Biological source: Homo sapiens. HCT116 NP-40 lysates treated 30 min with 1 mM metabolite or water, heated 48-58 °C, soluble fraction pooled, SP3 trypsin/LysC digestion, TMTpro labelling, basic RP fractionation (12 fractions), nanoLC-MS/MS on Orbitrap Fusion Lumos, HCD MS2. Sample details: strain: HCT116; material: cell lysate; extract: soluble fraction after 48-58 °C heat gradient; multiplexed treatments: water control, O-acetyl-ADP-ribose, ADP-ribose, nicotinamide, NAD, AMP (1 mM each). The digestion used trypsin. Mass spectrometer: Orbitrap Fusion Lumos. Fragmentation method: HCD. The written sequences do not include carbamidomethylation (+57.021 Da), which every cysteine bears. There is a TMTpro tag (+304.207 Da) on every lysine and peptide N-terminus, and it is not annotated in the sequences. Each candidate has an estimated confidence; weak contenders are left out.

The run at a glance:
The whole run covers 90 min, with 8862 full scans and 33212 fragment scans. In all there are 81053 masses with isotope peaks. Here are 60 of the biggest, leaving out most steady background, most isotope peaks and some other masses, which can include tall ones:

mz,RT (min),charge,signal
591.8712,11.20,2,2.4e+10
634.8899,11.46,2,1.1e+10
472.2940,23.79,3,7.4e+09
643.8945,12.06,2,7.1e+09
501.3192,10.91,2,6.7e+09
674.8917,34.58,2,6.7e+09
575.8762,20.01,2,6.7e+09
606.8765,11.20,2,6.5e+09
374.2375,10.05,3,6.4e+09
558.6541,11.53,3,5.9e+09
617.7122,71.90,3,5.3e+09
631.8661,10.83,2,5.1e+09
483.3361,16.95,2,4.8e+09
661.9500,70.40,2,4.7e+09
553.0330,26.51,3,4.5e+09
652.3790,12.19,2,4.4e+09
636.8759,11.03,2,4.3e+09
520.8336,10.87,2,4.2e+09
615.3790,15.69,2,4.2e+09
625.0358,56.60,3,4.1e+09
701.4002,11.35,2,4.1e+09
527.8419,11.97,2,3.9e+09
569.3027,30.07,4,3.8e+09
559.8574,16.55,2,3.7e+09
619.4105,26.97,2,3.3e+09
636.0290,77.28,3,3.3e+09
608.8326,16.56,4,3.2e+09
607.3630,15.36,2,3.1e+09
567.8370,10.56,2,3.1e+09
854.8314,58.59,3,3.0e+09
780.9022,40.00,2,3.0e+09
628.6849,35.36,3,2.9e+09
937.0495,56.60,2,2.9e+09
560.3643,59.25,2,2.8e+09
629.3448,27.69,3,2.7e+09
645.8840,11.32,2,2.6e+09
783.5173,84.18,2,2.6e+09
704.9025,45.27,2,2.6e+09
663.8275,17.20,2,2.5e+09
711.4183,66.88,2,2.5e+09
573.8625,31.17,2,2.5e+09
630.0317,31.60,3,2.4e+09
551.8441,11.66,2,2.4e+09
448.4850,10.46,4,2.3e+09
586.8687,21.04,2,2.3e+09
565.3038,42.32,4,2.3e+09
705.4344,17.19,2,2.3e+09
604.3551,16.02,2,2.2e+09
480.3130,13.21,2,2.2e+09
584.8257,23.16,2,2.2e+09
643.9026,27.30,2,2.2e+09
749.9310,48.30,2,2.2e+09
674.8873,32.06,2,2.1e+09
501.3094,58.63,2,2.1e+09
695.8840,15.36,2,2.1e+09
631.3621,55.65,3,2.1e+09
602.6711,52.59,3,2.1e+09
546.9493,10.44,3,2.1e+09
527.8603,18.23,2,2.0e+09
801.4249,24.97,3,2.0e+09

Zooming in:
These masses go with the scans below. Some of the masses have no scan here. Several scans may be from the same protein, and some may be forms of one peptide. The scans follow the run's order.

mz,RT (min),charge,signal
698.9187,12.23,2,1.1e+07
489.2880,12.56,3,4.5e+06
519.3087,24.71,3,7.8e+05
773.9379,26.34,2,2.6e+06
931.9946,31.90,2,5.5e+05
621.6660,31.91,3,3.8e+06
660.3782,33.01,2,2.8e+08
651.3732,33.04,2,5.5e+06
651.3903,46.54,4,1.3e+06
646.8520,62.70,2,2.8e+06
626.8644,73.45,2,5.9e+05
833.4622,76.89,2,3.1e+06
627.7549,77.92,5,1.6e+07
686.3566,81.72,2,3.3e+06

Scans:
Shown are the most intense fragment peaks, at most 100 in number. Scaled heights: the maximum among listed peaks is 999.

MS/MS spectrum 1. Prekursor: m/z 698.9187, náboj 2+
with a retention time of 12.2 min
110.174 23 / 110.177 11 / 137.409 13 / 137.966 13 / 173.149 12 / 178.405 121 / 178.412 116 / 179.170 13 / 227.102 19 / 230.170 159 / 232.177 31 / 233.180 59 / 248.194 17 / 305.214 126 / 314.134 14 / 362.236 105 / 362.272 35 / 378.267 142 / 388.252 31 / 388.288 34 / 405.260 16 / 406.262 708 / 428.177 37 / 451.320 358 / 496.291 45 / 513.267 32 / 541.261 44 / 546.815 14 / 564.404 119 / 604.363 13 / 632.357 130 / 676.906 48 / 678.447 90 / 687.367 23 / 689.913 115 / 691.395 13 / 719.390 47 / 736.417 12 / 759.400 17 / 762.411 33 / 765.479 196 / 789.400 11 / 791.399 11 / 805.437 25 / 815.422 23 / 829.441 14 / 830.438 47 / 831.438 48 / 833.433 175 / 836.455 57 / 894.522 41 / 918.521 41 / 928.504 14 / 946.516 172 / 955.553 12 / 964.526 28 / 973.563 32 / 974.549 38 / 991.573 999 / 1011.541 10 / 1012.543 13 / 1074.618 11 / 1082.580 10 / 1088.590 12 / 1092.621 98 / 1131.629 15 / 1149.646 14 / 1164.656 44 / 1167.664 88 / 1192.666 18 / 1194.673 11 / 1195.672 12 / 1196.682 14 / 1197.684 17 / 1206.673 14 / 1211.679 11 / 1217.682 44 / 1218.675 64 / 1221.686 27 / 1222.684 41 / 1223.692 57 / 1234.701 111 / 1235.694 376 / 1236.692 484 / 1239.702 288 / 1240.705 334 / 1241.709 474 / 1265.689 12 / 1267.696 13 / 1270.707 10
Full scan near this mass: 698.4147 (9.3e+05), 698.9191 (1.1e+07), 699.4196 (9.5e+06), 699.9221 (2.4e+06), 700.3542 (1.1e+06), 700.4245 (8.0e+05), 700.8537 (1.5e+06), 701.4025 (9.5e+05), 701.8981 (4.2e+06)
Matched peaks: 451.320 is y1; 564.404 is y2; 678.447 is y3; 765.479 is y4; 894.522 is y5; 991.573 is y6; 496.291 is y6++; 406.262 is b1; 632.357 is b3; 719.390 is b4; 833.433 is b5; 946.516 is b6; 973.563 is y6-H2O; 974.549 is y6-NH3; 815.422 is b5-H2O; 928.504 is b6-H2O; 378.267 is a1; 604.363 is a3; 691.395 is a4; 805.437 is a5; 918.521 is a6; 689.913 is precursor-H2O++; 227.102 is internal PE; 314.134 is internal PES; 428.177 is internal PESN; 541.261 is internal PESNI; 305.214 is tag ion
Putative peptide: TPESNIK - 0.99
From: Elongator complex protein 4 (ELP4, Q96EB1)

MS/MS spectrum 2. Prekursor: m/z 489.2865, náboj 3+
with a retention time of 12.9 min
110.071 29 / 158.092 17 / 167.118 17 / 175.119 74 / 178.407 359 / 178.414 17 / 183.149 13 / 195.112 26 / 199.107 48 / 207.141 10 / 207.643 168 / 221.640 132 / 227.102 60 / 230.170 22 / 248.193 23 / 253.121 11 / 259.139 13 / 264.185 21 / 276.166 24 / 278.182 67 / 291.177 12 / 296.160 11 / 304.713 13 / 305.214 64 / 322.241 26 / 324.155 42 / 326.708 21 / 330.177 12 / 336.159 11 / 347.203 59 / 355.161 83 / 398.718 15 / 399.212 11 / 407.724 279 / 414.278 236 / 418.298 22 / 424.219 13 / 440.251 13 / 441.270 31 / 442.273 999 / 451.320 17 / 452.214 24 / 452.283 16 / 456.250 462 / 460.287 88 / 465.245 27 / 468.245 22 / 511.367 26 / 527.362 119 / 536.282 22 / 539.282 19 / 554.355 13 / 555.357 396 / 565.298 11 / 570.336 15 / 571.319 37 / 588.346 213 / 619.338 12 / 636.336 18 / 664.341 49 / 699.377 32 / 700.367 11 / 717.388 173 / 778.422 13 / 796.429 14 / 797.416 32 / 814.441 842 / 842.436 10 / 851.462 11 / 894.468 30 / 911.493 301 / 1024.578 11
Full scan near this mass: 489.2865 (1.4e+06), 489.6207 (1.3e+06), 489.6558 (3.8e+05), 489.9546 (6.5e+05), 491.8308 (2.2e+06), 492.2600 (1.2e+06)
Matched peaks: 175.119 is y1; 276.166 is y2; 347.203 is y3; 460.287 is y4; 588.346 is y5; 717.388 is y6; 814.441 is y7; 407.724 is y7++; 911.493 is y8; 456.250 is y8++; 1024.578 is y9; 442.273 is b1; 221.640 is b1++; 555.357 is b2; 278.182 is b2++; 326.708 is b3++; 158.092 is y1-NH3; 259.139 is y2-NH3; 330.177 is y3-NH3; 570.336 is y5-H2O; 571.319 is y5-NH3; 699.377 is y6-H2O; 700.367 is y6-NH3; 796.429 is y7-H2O; 797.416 is y7-NH3; 398.718 is y7-H2O++; 399.212 is y7-NH3++; 894.468 is y8-NH3; 414.278 is a1; 527.362 is a2; 167.118 is internal PP-CO; 195.112 is internal PP; 199.107 is internal PE-CO; 227.102 is internal PE; 324.155 is internal PPE; 355.161 is internal PEQ; 452.214 is internal PPEQ; 468.245 is internal PEQL; 539.282 is internal PEQLA; 565.298 is internal PPEQL; 636.336 is internal PPEQLA; 110.071 is immonium H; 305.214 is tag ion
Putative peptide: HLPPEQLATR - 0.99
From: Succinate dehydrogenase [ubiquinone] flavoprotein subunit, mitochondrial (SDHA, P31040)

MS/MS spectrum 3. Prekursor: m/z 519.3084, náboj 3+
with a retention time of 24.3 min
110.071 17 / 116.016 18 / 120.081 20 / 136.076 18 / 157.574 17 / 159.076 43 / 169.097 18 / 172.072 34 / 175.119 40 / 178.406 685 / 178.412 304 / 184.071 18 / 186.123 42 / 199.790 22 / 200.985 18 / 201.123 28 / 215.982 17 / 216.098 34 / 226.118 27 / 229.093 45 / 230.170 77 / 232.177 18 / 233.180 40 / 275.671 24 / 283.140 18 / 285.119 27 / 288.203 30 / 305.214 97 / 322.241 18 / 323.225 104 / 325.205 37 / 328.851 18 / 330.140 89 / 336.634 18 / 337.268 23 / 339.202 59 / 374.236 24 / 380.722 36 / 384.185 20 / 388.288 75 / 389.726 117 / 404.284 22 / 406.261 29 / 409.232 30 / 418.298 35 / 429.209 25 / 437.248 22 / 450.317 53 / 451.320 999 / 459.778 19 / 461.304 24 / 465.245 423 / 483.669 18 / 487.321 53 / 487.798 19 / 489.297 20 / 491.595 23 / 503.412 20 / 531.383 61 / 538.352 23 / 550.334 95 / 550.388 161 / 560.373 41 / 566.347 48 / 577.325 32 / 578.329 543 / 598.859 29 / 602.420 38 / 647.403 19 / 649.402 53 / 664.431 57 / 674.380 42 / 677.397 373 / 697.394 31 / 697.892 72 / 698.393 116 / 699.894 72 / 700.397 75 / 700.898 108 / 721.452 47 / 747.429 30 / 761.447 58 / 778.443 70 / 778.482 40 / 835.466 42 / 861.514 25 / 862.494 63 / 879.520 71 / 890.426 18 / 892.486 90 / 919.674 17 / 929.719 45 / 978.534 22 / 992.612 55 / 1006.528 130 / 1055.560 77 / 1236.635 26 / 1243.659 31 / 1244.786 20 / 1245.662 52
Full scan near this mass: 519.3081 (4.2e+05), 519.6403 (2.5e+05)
Matched peaks: 451.320 is y1; 550.388 is y2; 664.431 is y3; 721.452 is y4; 879.520 is y6; 465.245 is b1; 578.329 is b2; 677.397 is b3; 778.443 is b4; 835.466 is b5; 892.486 is b6; 1006.528 is b7; 647.403 is y3-NH3; 761.447 is y5-NH3; 861.514 is y6-H2O; 862.494 is y6-NH3; 437.248 is a1; 550.334 is a2; 649.402 is a3; 978.534 is a7; 159.076 is internal TG; 172.072 is internal GN; 201.123 is internal VT; 216.098 is internal TGG; 229.093 is internal GGN; 330.140 is internal TGGN; 305.214 is tag ion
Putative peptide: CLVTGGNVK - 0.99
From: Cell cycle checkpoint control protein RAD9A (RAD9A, Q99638)

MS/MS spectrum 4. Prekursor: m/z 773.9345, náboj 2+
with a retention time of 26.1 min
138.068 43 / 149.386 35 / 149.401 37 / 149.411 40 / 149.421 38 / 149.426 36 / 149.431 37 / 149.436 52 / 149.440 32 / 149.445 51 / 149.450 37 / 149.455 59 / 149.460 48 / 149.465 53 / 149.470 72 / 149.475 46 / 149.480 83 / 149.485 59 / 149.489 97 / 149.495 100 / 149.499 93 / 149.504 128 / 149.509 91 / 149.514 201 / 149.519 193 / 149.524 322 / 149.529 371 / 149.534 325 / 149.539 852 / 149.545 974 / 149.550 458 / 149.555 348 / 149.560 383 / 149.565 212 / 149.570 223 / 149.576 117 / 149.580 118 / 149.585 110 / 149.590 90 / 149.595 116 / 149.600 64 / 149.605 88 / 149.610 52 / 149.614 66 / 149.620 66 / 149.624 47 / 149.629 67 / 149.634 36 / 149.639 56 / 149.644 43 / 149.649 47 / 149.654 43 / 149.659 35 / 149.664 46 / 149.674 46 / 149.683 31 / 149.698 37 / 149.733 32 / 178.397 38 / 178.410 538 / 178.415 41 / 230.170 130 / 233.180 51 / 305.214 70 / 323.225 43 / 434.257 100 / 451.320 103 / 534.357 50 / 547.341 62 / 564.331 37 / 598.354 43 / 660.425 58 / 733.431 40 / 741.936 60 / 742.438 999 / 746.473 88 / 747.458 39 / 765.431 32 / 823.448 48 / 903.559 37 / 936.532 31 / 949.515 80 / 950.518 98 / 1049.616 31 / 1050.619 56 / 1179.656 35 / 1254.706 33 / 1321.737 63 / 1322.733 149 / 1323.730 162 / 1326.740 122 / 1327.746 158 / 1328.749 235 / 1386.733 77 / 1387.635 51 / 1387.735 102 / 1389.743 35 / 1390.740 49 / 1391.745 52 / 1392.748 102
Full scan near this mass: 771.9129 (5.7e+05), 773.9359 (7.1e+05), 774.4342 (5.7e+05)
Matched peaks: 451.320 is y1; 598.354 is y2; 434.257 is b1; 547.341 is b2; 660.425 is b3; 747.458 is b4; 949.515 is b6; 534.357 is y2-CH4SO; 823.448 is y5-CH4SO; 936.532 is y6-CH4SO; 1049.616 is y7-CH4SO; 741.936 is precursor-CH4SO++; 305.214 is tag ion
Putative peptide: ELLSSDM(+15.99)K - 0.90
From: Ribosomal oxygenase 2 (RIOX2, Q8IUF8)

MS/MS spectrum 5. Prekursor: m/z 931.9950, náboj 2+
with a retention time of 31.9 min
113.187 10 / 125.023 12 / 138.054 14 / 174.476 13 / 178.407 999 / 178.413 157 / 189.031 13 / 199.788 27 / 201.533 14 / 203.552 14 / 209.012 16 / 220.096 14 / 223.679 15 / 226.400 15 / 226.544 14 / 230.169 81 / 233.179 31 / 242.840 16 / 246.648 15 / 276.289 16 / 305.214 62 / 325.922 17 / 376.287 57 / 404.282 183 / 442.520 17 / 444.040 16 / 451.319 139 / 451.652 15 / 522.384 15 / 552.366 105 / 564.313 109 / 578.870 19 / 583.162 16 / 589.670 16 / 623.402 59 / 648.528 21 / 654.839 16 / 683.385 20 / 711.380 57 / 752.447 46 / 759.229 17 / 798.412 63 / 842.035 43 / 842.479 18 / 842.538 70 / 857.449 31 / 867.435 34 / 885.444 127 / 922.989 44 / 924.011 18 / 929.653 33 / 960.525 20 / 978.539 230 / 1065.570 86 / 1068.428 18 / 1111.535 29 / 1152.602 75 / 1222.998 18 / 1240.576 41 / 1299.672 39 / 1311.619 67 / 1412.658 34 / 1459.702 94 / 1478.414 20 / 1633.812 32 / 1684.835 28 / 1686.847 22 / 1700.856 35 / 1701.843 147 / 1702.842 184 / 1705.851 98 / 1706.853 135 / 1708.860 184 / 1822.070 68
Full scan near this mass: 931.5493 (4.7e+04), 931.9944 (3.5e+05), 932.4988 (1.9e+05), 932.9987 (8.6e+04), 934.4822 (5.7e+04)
Matched peaks: 451.319 is y1; 552.366 is y2; 623.402 is y3; 752.447 is y4; 978.539 is y6; 1065.570 is y7; 1152.602 is y8; 1299.672 is y9; 1459.702 is y10; 404.282 is b1; 564.313 is b2; 711.380 is b3; 798.412 is b4; 885.444 is b5; 1111.535 is b7; 1240.576 is b8; 1311.619 is b9; 1412.658 is b10; 960.525 is y6-H2O; 867.435 is b5-H2O; 376.287 is a1; 683.385 is a3; 857.449 is a5; 922.989 is precursor-H2O++; 305.214 is tag ion
Putative peptide: VCFSSPEEATK - 0.99
From: Polyadenylate-binding protein 1 (PABPC1, P11940) (or a close relative)

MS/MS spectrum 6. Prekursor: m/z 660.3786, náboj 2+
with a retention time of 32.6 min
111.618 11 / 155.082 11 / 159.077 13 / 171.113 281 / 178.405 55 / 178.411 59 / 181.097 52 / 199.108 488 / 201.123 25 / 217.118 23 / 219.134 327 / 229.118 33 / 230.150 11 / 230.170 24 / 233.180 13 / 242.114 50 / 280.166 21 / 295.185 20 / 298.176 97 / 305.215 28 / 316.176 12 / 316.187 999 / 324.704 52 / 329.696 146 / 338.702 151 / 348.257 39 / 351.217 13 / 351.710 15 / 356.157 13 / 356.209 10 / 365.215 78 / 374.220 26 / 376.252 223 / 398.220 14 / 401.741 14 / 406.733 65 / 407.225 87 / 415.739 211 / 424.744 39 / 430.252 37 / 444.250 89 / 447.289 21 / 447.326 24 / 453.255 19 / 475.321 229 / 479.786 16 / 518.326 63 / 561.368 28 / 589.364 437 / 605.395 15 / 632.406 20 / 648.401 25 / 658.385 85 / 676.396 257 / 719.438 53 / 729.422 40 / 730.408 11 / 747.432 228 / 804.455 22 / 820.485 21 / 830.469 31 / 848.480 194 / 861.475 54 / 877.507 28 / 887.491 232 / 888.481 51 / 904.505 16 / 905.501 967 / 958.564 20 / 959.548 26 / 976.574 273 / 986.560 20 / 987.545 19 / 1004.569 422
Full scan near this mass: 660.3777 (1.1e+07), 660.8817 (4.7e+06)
Matched peaks: 219.134 is y2; 316.187 is y3; 376.252 is b1; 475.321 is b2; 589.364 is b3; 676.396 is b4; 747.432 is b5; 848.480 is b6; 905.501 is b7; 1004.569 is b8; 201.123 is y2-H2O; 298.176 is y3-H2O; 658.385 is b4-H2O; 729.422 is b5-H2O; 730.408 is b5-NH3; 830.469 is b6-H2O; 887.491 is b7-H2O; 888.481 is b7-NH3; 986.560 is b8-H2O; 987.545 is b8-NH3; 348.257 is a1; 447.326 is a2; 561.368 is a3; 648.401 is a4; 719.438 is a5; 820.485 is a6; 877.507 is a7; 976.574 is a8; 159.077 is internal SA; 171.113 is internal PT-CO; 181.097 is internal PT-H2O; 199.108 is internal PT; 305.215 is tag ion
Putative peptide: AVNSATGVPTV - 0.99
From: Polyadenylate-binding protein 1 (PABPC1, P11940) (or a close relative)

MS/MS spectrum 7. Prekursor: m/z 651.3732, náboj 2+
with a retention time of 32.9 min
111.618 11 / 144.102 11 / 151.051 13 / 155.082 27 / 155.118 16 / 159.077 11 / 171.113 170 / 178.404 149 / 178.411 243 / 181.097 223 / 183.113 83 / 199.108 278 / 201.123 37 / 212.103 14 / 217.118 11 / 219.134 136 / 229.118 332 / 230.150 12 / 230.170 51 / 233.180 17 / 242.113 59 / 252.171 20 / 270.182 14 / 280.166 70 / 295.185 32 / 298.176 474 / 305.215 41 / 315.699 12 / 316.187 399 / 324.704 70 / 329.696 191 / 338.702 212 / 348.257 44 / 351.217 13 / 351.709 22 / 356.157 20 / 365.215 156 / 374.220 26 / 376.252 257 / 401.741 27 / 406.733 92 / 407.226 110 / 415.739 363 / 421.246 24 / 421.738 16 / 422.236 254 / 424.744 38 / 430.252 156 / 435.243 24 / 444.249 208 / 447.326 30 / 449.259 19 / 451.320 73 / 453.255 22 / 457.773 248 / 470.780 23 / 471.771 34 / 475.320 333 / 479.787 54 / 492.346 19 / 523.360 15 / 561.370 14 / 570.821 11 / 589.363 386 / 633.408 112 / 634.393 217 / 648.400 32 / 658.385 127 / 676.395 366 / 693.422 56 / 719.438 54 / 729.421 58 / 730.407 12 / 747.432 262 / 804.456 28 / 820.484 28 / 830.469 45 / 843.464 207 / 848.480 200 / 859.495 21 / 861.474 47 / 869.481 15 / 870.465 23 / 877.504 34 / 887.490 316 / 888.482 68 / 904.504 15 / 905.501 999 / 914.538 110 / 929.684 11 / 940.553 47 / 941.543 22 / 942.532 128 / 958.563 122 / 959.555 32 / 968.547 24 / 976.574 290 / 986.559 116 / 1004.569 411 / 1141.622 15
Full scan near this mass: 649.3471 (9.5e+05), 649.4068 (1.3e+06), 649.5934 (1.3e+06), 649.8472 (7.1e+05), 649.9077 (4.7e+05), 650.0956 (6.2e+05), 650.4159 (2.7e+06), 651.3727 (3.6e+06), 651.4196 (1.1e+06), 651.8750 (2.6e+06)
Compared with scan 6, the neutral mass is about 18.01 Da lighter. The peaks in common include that scan's b1, b2, b3, b4, b5, b6, b7 and b8. Moved by the same mass: that scan's y2 to 201.123, y3 to 298.176.
Matched peaks: 201.123 is y2; 298.176 is y3; 376.252 is b1; 475.320 is b2; 589.363 is b3; 676.395 is b4; 747.432 is b5; 848.480 is b6; 905.501 is b7; 1004.569 is b8; 183.113 is y2-H2O; 280.166 is y3-H2O; 658.385 is b4-H2O; 729.421 is b5-H2O; 730.407 is b5-NH3; 830.469 is b6-H2O; 887.490 is b7-H2O; 888.482 is b7-NH3; 986.559 is b8-H2O; 348.257 is a1; 447.326 is a2; 561.370 is a3; 648.400 is a4; 719.438 is a5; 820.484 is a6; 877.504 is a7; 976.574 is a8; 159.077 is internal SA; 181.097 is internal PT(-18.01); 305.215 is tag ion
Putative peptide: AVNSATGVPT(-18.01)V - 0.85
From: Polyadenylate-binding protein 1 (PABPC1, P11940) (or a close relative)

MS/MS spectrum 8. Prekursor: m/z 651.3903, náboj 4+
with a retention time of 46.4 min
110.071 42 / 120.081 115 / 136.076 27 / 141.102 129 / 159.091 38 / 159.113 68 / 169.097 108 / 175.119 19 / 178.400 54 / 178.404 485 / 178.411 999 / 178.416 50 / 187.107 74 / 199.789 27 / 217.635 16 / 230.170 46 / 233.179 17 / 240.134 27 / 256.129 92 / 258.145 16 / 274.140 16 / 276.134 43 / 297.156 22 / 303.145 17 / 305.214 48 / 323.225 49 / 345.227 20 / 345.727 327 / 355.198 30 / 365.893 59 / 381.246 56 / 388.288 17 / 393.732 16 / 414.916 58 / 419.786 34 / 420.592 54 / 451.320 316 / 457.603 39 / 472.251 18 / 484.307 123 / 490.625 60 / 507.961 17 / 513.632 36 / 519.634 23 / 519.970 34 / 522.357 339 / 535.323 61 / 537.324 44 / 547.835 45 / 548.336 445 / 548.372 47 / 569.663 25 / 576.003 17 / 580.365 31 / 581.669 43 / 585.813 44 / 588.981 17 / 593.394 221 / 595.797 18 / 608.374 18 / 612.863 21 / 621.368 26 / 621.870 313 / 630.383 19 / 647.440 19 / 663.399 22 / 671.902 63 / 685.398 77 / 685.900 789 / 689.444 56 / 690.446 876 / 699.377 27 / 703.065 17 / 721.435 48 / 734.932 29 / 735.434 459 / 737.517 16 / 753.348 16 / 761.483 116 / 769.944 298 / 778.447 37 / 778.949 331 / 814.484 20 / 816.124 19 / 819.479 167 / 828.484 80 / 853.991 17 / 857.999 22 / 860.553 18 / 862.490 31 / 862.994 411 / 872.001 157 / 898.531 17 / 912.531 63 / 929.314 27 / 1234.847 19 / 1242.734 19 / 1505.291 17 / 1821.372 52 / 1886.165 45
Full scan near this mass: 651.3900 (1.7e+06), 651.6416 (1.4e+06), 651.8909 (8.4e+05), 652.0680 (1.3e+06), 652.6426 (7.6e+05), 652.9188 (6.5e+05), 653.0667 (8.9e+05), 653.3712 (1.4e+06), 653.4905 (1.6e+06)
Matched peaks: 451.320 is y1; 522.357 is y2; 593.394 is y3; 690.446 is y4; 345.727 is y4++; 761.483 is y5; 381.246 is y5++; 860.553 is y6; 737.517 is b1; 419.786 is b2++; 484.307 is b3++; 548.336 is b4++; 1242.734 is b5; 621.870 is b5++; 685.900 is b6++; 735.434 is b7++; 778.949 is b8++; 828.484 is b9++; 872.001 is b10++; 671.902 is y11-H2O++; 612.863 is b5-H2O++; 769.944 is b8-H2O++; 819.479 is b9-H2O++; 862.994 is b10-H2O++; 912.531 is b11-H2O++; 141.102 is internal AP-CO; 159.113 is internal VS-CO; 169.097 is internal AP; 187.107 is internal VS; 240.134 is internal APA; 256.129 is internal SVS-H2O; 258.145 is internal SVA; 274.140 is internal SVS; 276.134 is internal QF; 355.198 is internal SVAP; 120.081 is immonium F; 305.214 is tag ion
Putative peptide: KTEQFQVSVSVAPAAK - 0.99
From: Inter-alpha-trypsin inhibitor heavy chain H4 (ITIH4, Q3T052, Bos taurus), a common contaminant

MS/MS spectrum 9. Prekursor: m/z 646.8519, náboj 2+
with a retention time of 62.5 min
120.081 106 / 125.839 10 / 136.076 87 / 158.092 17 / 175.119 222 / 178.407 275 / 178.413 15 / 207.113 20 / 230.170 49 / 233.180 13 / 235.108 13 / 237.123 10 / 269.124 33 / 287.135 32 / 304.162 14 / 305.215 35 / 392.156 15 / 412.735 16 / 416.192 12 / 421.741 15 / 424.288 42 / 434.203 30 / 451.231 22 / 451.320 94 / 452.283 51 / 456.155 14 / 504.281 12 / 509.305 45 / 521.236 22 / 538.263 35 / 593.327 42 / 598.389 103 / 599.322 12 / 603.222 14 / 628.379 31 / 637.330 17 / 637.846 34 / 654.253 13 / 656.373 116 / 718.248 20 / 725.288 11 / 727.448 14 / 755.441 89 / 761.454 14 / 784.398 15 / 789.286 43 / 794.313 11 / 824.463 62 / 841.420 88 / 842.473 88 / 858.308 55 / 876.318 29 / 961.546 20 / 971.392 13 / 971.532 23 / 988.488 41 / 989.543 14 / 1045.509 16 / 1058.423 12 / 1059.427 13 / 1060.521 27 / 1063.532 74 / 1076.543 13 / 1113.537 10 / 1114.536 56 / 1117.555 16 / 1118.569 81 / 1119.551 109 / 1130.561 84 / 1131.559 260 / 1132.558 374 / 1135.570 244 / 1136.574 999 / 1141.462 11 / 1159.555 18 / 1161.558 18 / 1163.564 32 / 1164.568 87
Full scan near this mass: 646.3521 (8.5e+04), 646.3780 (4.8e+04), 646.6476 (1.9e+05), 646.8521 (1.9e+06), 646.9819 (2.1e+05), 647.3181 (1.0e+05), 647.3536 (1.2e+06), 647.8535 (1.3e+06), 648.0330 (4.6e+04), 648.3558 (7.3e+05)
Matched peaks: 175.119 is y1; 304.162 is y2; 451.231 is y3; 538.263 is y4; 637.330 is y5; 784.398 is y6; 841.420 is y7; 452.283 is b1; 509.305 is b2; 656.373 is b3; 755.441 is b4; 842.473 is b5; 989.543 is b6; 158.092 is y1-NH3; 287.135 is y2-NH3; 434.203 is y3-NH3; 521.236 is y4-NH3; 824.463 is b5-H2O; 971.532 is b6-H2O; 424.288 is a1; 628.379 is a3; 727.448 is a4; 961.546 is a6; 637.846 is precursor-H2O++; 120.081 is immonium F; 305.215 is tag ion
Putative peptide: FGFVSFER - 0.99
From: Polyadenylate-binding protein 1 (PABPC1, P11940) (or a close relative)

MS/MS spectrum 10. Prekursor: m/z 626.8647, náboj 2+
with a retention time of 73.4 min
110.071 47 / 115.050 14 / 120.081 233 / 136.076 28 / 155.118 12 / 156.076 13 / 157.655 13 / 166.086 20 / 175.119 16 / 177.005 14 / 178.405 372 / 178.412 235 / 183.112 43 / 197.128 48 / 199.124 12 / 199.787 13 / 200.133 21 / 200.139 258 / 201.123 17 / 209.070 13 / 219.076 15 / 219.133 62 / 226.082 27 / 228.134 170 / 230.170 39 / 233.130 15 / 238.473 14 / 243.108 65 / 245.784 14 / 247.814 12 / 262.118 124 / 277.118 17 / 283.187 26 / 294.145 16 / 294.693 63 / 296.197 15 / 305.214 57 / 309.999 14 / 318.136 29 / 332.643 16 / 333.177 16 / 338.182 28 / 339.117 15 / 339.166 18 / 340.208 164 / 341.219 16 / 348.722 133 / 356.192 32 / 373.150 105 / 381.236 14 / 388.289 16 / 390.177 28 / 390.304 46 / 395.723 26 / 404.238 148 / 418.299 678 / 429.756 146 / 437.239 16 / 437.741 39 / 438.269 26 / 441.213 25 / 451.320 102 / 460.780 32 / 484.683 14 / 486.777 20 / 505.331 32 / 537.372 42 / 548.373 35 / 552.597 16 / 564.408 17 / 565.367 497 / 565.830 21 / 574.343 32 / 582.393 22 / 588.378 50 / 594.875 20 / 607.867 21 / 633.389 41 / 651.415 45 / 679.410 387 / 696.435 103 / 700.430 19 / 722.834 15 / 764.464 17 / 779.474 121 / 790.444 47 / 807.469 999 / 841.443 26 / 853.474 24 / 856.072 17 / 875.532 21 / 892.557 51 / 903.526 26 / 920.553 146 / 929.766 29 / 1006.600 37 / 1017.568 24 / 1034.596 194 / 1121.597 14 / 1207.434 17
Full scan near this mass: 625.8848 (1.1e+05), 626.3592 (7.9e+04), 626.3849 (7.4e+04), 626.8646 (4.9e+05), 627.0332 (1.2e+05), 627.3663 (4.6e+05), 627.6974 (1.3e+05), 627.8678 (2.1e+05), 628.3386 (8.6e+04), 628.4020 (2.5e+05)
Matched peaks: 219.133 is y2; 333.177 is y3; 418.299 is b1; 565.367 is b2; 679.410 is b3; 807.469 is b4; 920.553 is b5; 1034.596 is b6; 201.123 is y2-H2O; 790.444 is b4-NH3; 903.526 is b5-NH3; 1017.568 is b6-NH3; 390.304 is a1; 537.372 is a2; 651.415 is a3; 779.474 is a4; 892.557 is a5; 1006.600 is a6; 200.139 is internal IN-CO; 228.134 is internal IN; 243.108 is internal NQ; 262.118 is internal FN; 341.219 is internal INI; 356.192 is internal NQI; 390.177 is internal FNQ; 120.081 is immonium F; 305.214 is tag ion
Putative peptide: LFNQINIS - 0.95
From: COP9 signalosome complex subunit 5 (COPS5, Q92905)

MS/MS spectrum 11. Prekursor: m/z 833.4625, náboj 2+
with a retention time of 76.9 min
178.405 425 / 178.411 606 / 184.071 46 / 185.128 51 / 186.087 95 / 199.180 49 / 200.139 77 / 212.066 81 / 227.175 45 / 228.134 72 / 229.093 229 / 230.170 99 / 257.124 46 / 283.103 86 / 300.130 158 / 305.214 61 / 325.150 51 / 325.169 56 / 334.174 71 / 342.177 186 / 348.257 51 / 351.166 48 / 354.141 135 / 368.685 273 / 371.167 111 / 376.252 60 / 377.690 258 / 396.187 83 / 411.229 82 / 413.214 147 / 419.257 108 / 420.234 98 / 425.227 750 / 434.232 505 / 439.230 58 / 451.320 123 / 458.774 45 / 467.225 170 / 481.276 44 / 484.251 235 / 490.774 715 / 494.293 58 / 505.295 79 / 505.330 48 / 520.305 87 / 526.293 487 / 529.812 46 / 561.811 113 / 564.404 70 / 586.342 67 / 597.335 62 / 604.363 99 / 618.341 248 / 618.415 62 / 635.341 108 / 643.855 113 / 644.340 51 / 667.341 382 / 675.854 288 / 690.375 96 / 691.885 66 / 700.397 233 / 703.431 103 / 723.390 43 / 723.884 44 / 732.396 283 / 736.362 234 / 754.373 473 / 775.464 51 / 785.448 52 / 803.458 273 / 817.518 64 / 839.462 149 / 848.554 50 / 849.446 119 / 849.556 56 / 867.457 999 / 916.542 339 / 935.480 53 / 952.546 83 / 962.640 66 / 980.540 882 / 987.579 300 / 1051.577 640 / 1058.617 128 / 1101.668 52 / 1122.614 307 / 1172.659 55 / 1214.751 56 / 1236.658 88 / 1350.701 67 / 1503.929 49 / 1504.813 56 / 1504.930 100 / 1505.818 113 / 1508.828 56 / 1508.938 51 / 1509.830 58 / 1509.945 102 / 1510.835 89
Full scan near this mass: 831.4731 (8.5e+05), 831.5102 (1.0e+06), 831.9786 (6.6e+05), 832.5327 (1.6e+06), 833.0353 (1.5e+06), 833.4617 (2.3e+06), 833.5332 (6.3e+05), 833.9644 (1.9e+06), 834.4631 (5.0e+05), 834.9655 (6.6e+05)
Matched peaks: 419.257 is b1; 520.305 is b2; 667.341 is b3; 754.373 is b4; 867.457 is b5; 980.540 is b6; 1051.577 is b7; 1122.614 is b8; 1236.658 is b9; 1350.701 is b10; 185.128 is y2-H2O; 690.375 is b4-CH4SO; 736.362 is b4-H2O; 803.458 is b5-CH4SO; 849.446 is b5-H2O; 916.542 is b6-CH4SO; 987.579 is b7-CH4SO; 1058.617 is b8-CH4SO; 1172.659 is b9-CH4SO; 839.462 is a5; 952.546 is a6; 257.124 is internal AAN; 300.130 is internal ANN; 342.177 is internal NNL; 371.167 is internal AANN; 413.214 is internal ANNL; 305.214 is tag ion
Putative peptide: NTM(+15.99)SLLAANNLLA - 0.99
From: Glyoxylate reductase/hydroxypyruvate reductase (GRHPR, Q9UBQ7)

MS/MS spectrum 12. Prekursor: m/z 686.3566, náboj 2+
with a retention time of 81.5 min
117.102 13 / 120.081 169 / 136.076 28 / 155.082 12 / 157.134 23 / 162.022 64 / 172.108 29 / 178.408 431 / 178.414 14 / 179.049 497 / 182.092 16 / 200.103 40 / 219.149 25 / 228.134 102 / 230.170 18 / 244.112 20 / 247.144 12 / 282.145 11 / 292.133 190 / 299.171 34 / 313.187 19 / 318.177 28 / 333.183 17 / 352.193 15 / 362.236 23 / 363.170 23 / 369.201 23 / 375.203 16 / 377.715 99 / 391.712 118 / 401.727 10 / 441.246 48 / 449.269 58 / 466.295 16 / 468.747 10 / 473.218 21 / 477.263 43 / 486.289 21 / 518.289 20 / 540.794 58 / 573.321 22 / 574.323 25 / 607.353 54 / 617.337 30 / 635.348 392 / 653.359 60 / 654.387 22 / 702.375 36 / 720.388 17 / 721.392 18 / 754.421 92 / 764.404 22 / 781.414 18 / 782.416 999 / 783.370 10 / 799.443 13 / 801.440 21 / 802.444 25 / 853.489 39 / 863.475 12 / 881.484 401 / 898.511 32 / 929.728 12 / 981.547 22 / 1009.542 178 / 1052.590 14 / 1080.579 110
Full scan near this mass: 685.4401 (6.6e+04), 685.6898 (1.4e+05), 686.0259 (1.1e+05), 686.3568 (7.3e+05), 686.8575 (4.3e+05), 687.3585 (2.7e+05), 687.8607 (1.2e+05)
Matched peaks: 179.049 is y1; 292.133 is y2; 363.170 is y3; 362.236 is b1; 449.269 is b2; 635.348 is b3; 782.416 is b4; 881.484 is b5; 1009.542 is b6; 1080.579 is b7; 473.218 is y4-H2O; 617.337 is b3-H2O; 764.404 is b4-H2O; 863.475 is b5-H2O; 607.353 is a3; 754.421 is a4; 853.489 is a5; 981.547 is a6; 1052.590 is a7; 172.108 is internal QA-CO; 200.103 is internal QA; 219.149 is internal FV-CO; 228.134 is internal VQ; 247.144 is internal FV; 299.171 is internal VQA; 313.187 is internal QAL; 375.203 is internal FVQ; 120.081 is immonium F
Putative peptide: GSWFVQALC - 0.99
From: Caspase-7 (CASP7, P55210)

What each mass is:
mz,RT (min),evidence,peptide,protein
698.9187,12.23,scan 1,TPESNIK,ELP4
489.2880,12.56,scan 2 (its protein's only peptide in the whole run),HLPPEQLATR,SDHA (rests on one peptide)
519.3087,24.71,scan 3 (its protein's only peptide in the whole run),CLVTGGNVK,RAD9A (rests on one peptide)
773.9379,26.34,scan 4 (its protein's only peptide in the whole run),ELLSSDM(+15.99)K,RIOX2 (rests on one peptide)
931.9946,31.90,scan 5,VCFSSPEEATK,PABPC1 (or a close relative)
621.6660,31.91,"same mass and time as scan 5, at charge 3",VCFSSPEEATK,PABPC1 (or a close relative)
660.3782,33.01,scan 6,AVNSATGVPTV,PABPC1 (or a close relative)
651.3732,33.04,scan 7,AVNSATGVPT(-18.01)V,PABPC1 (or a close relative)
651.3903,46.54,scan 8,KTEQFQVSVSVAPAAK,"ITIH4 of Bos taurus, a contaminant"
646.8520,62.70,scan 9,FGFVSFER,PABPC1 (or a close relative)
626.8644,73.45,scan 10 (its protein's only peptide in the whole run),LFNQINIS,COPS5 (rests on one peptide)
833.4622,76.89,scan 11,NTM(+15.99)SLLAANNLLA,GRHPR
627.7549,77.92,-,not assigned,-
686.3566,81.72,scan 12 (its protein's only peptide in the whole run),GSWFVQALC,CASP7 (rests on one peptide)

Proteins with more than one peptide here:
- Scans 5, 6, 7 and 9: 3 peptides of Polyadenylate-binding protein 1 (PABPC1, P11940). These scans cover residues 233-240, 338-348 and 626-636 of its 636 residues. Each could also come from a close relative.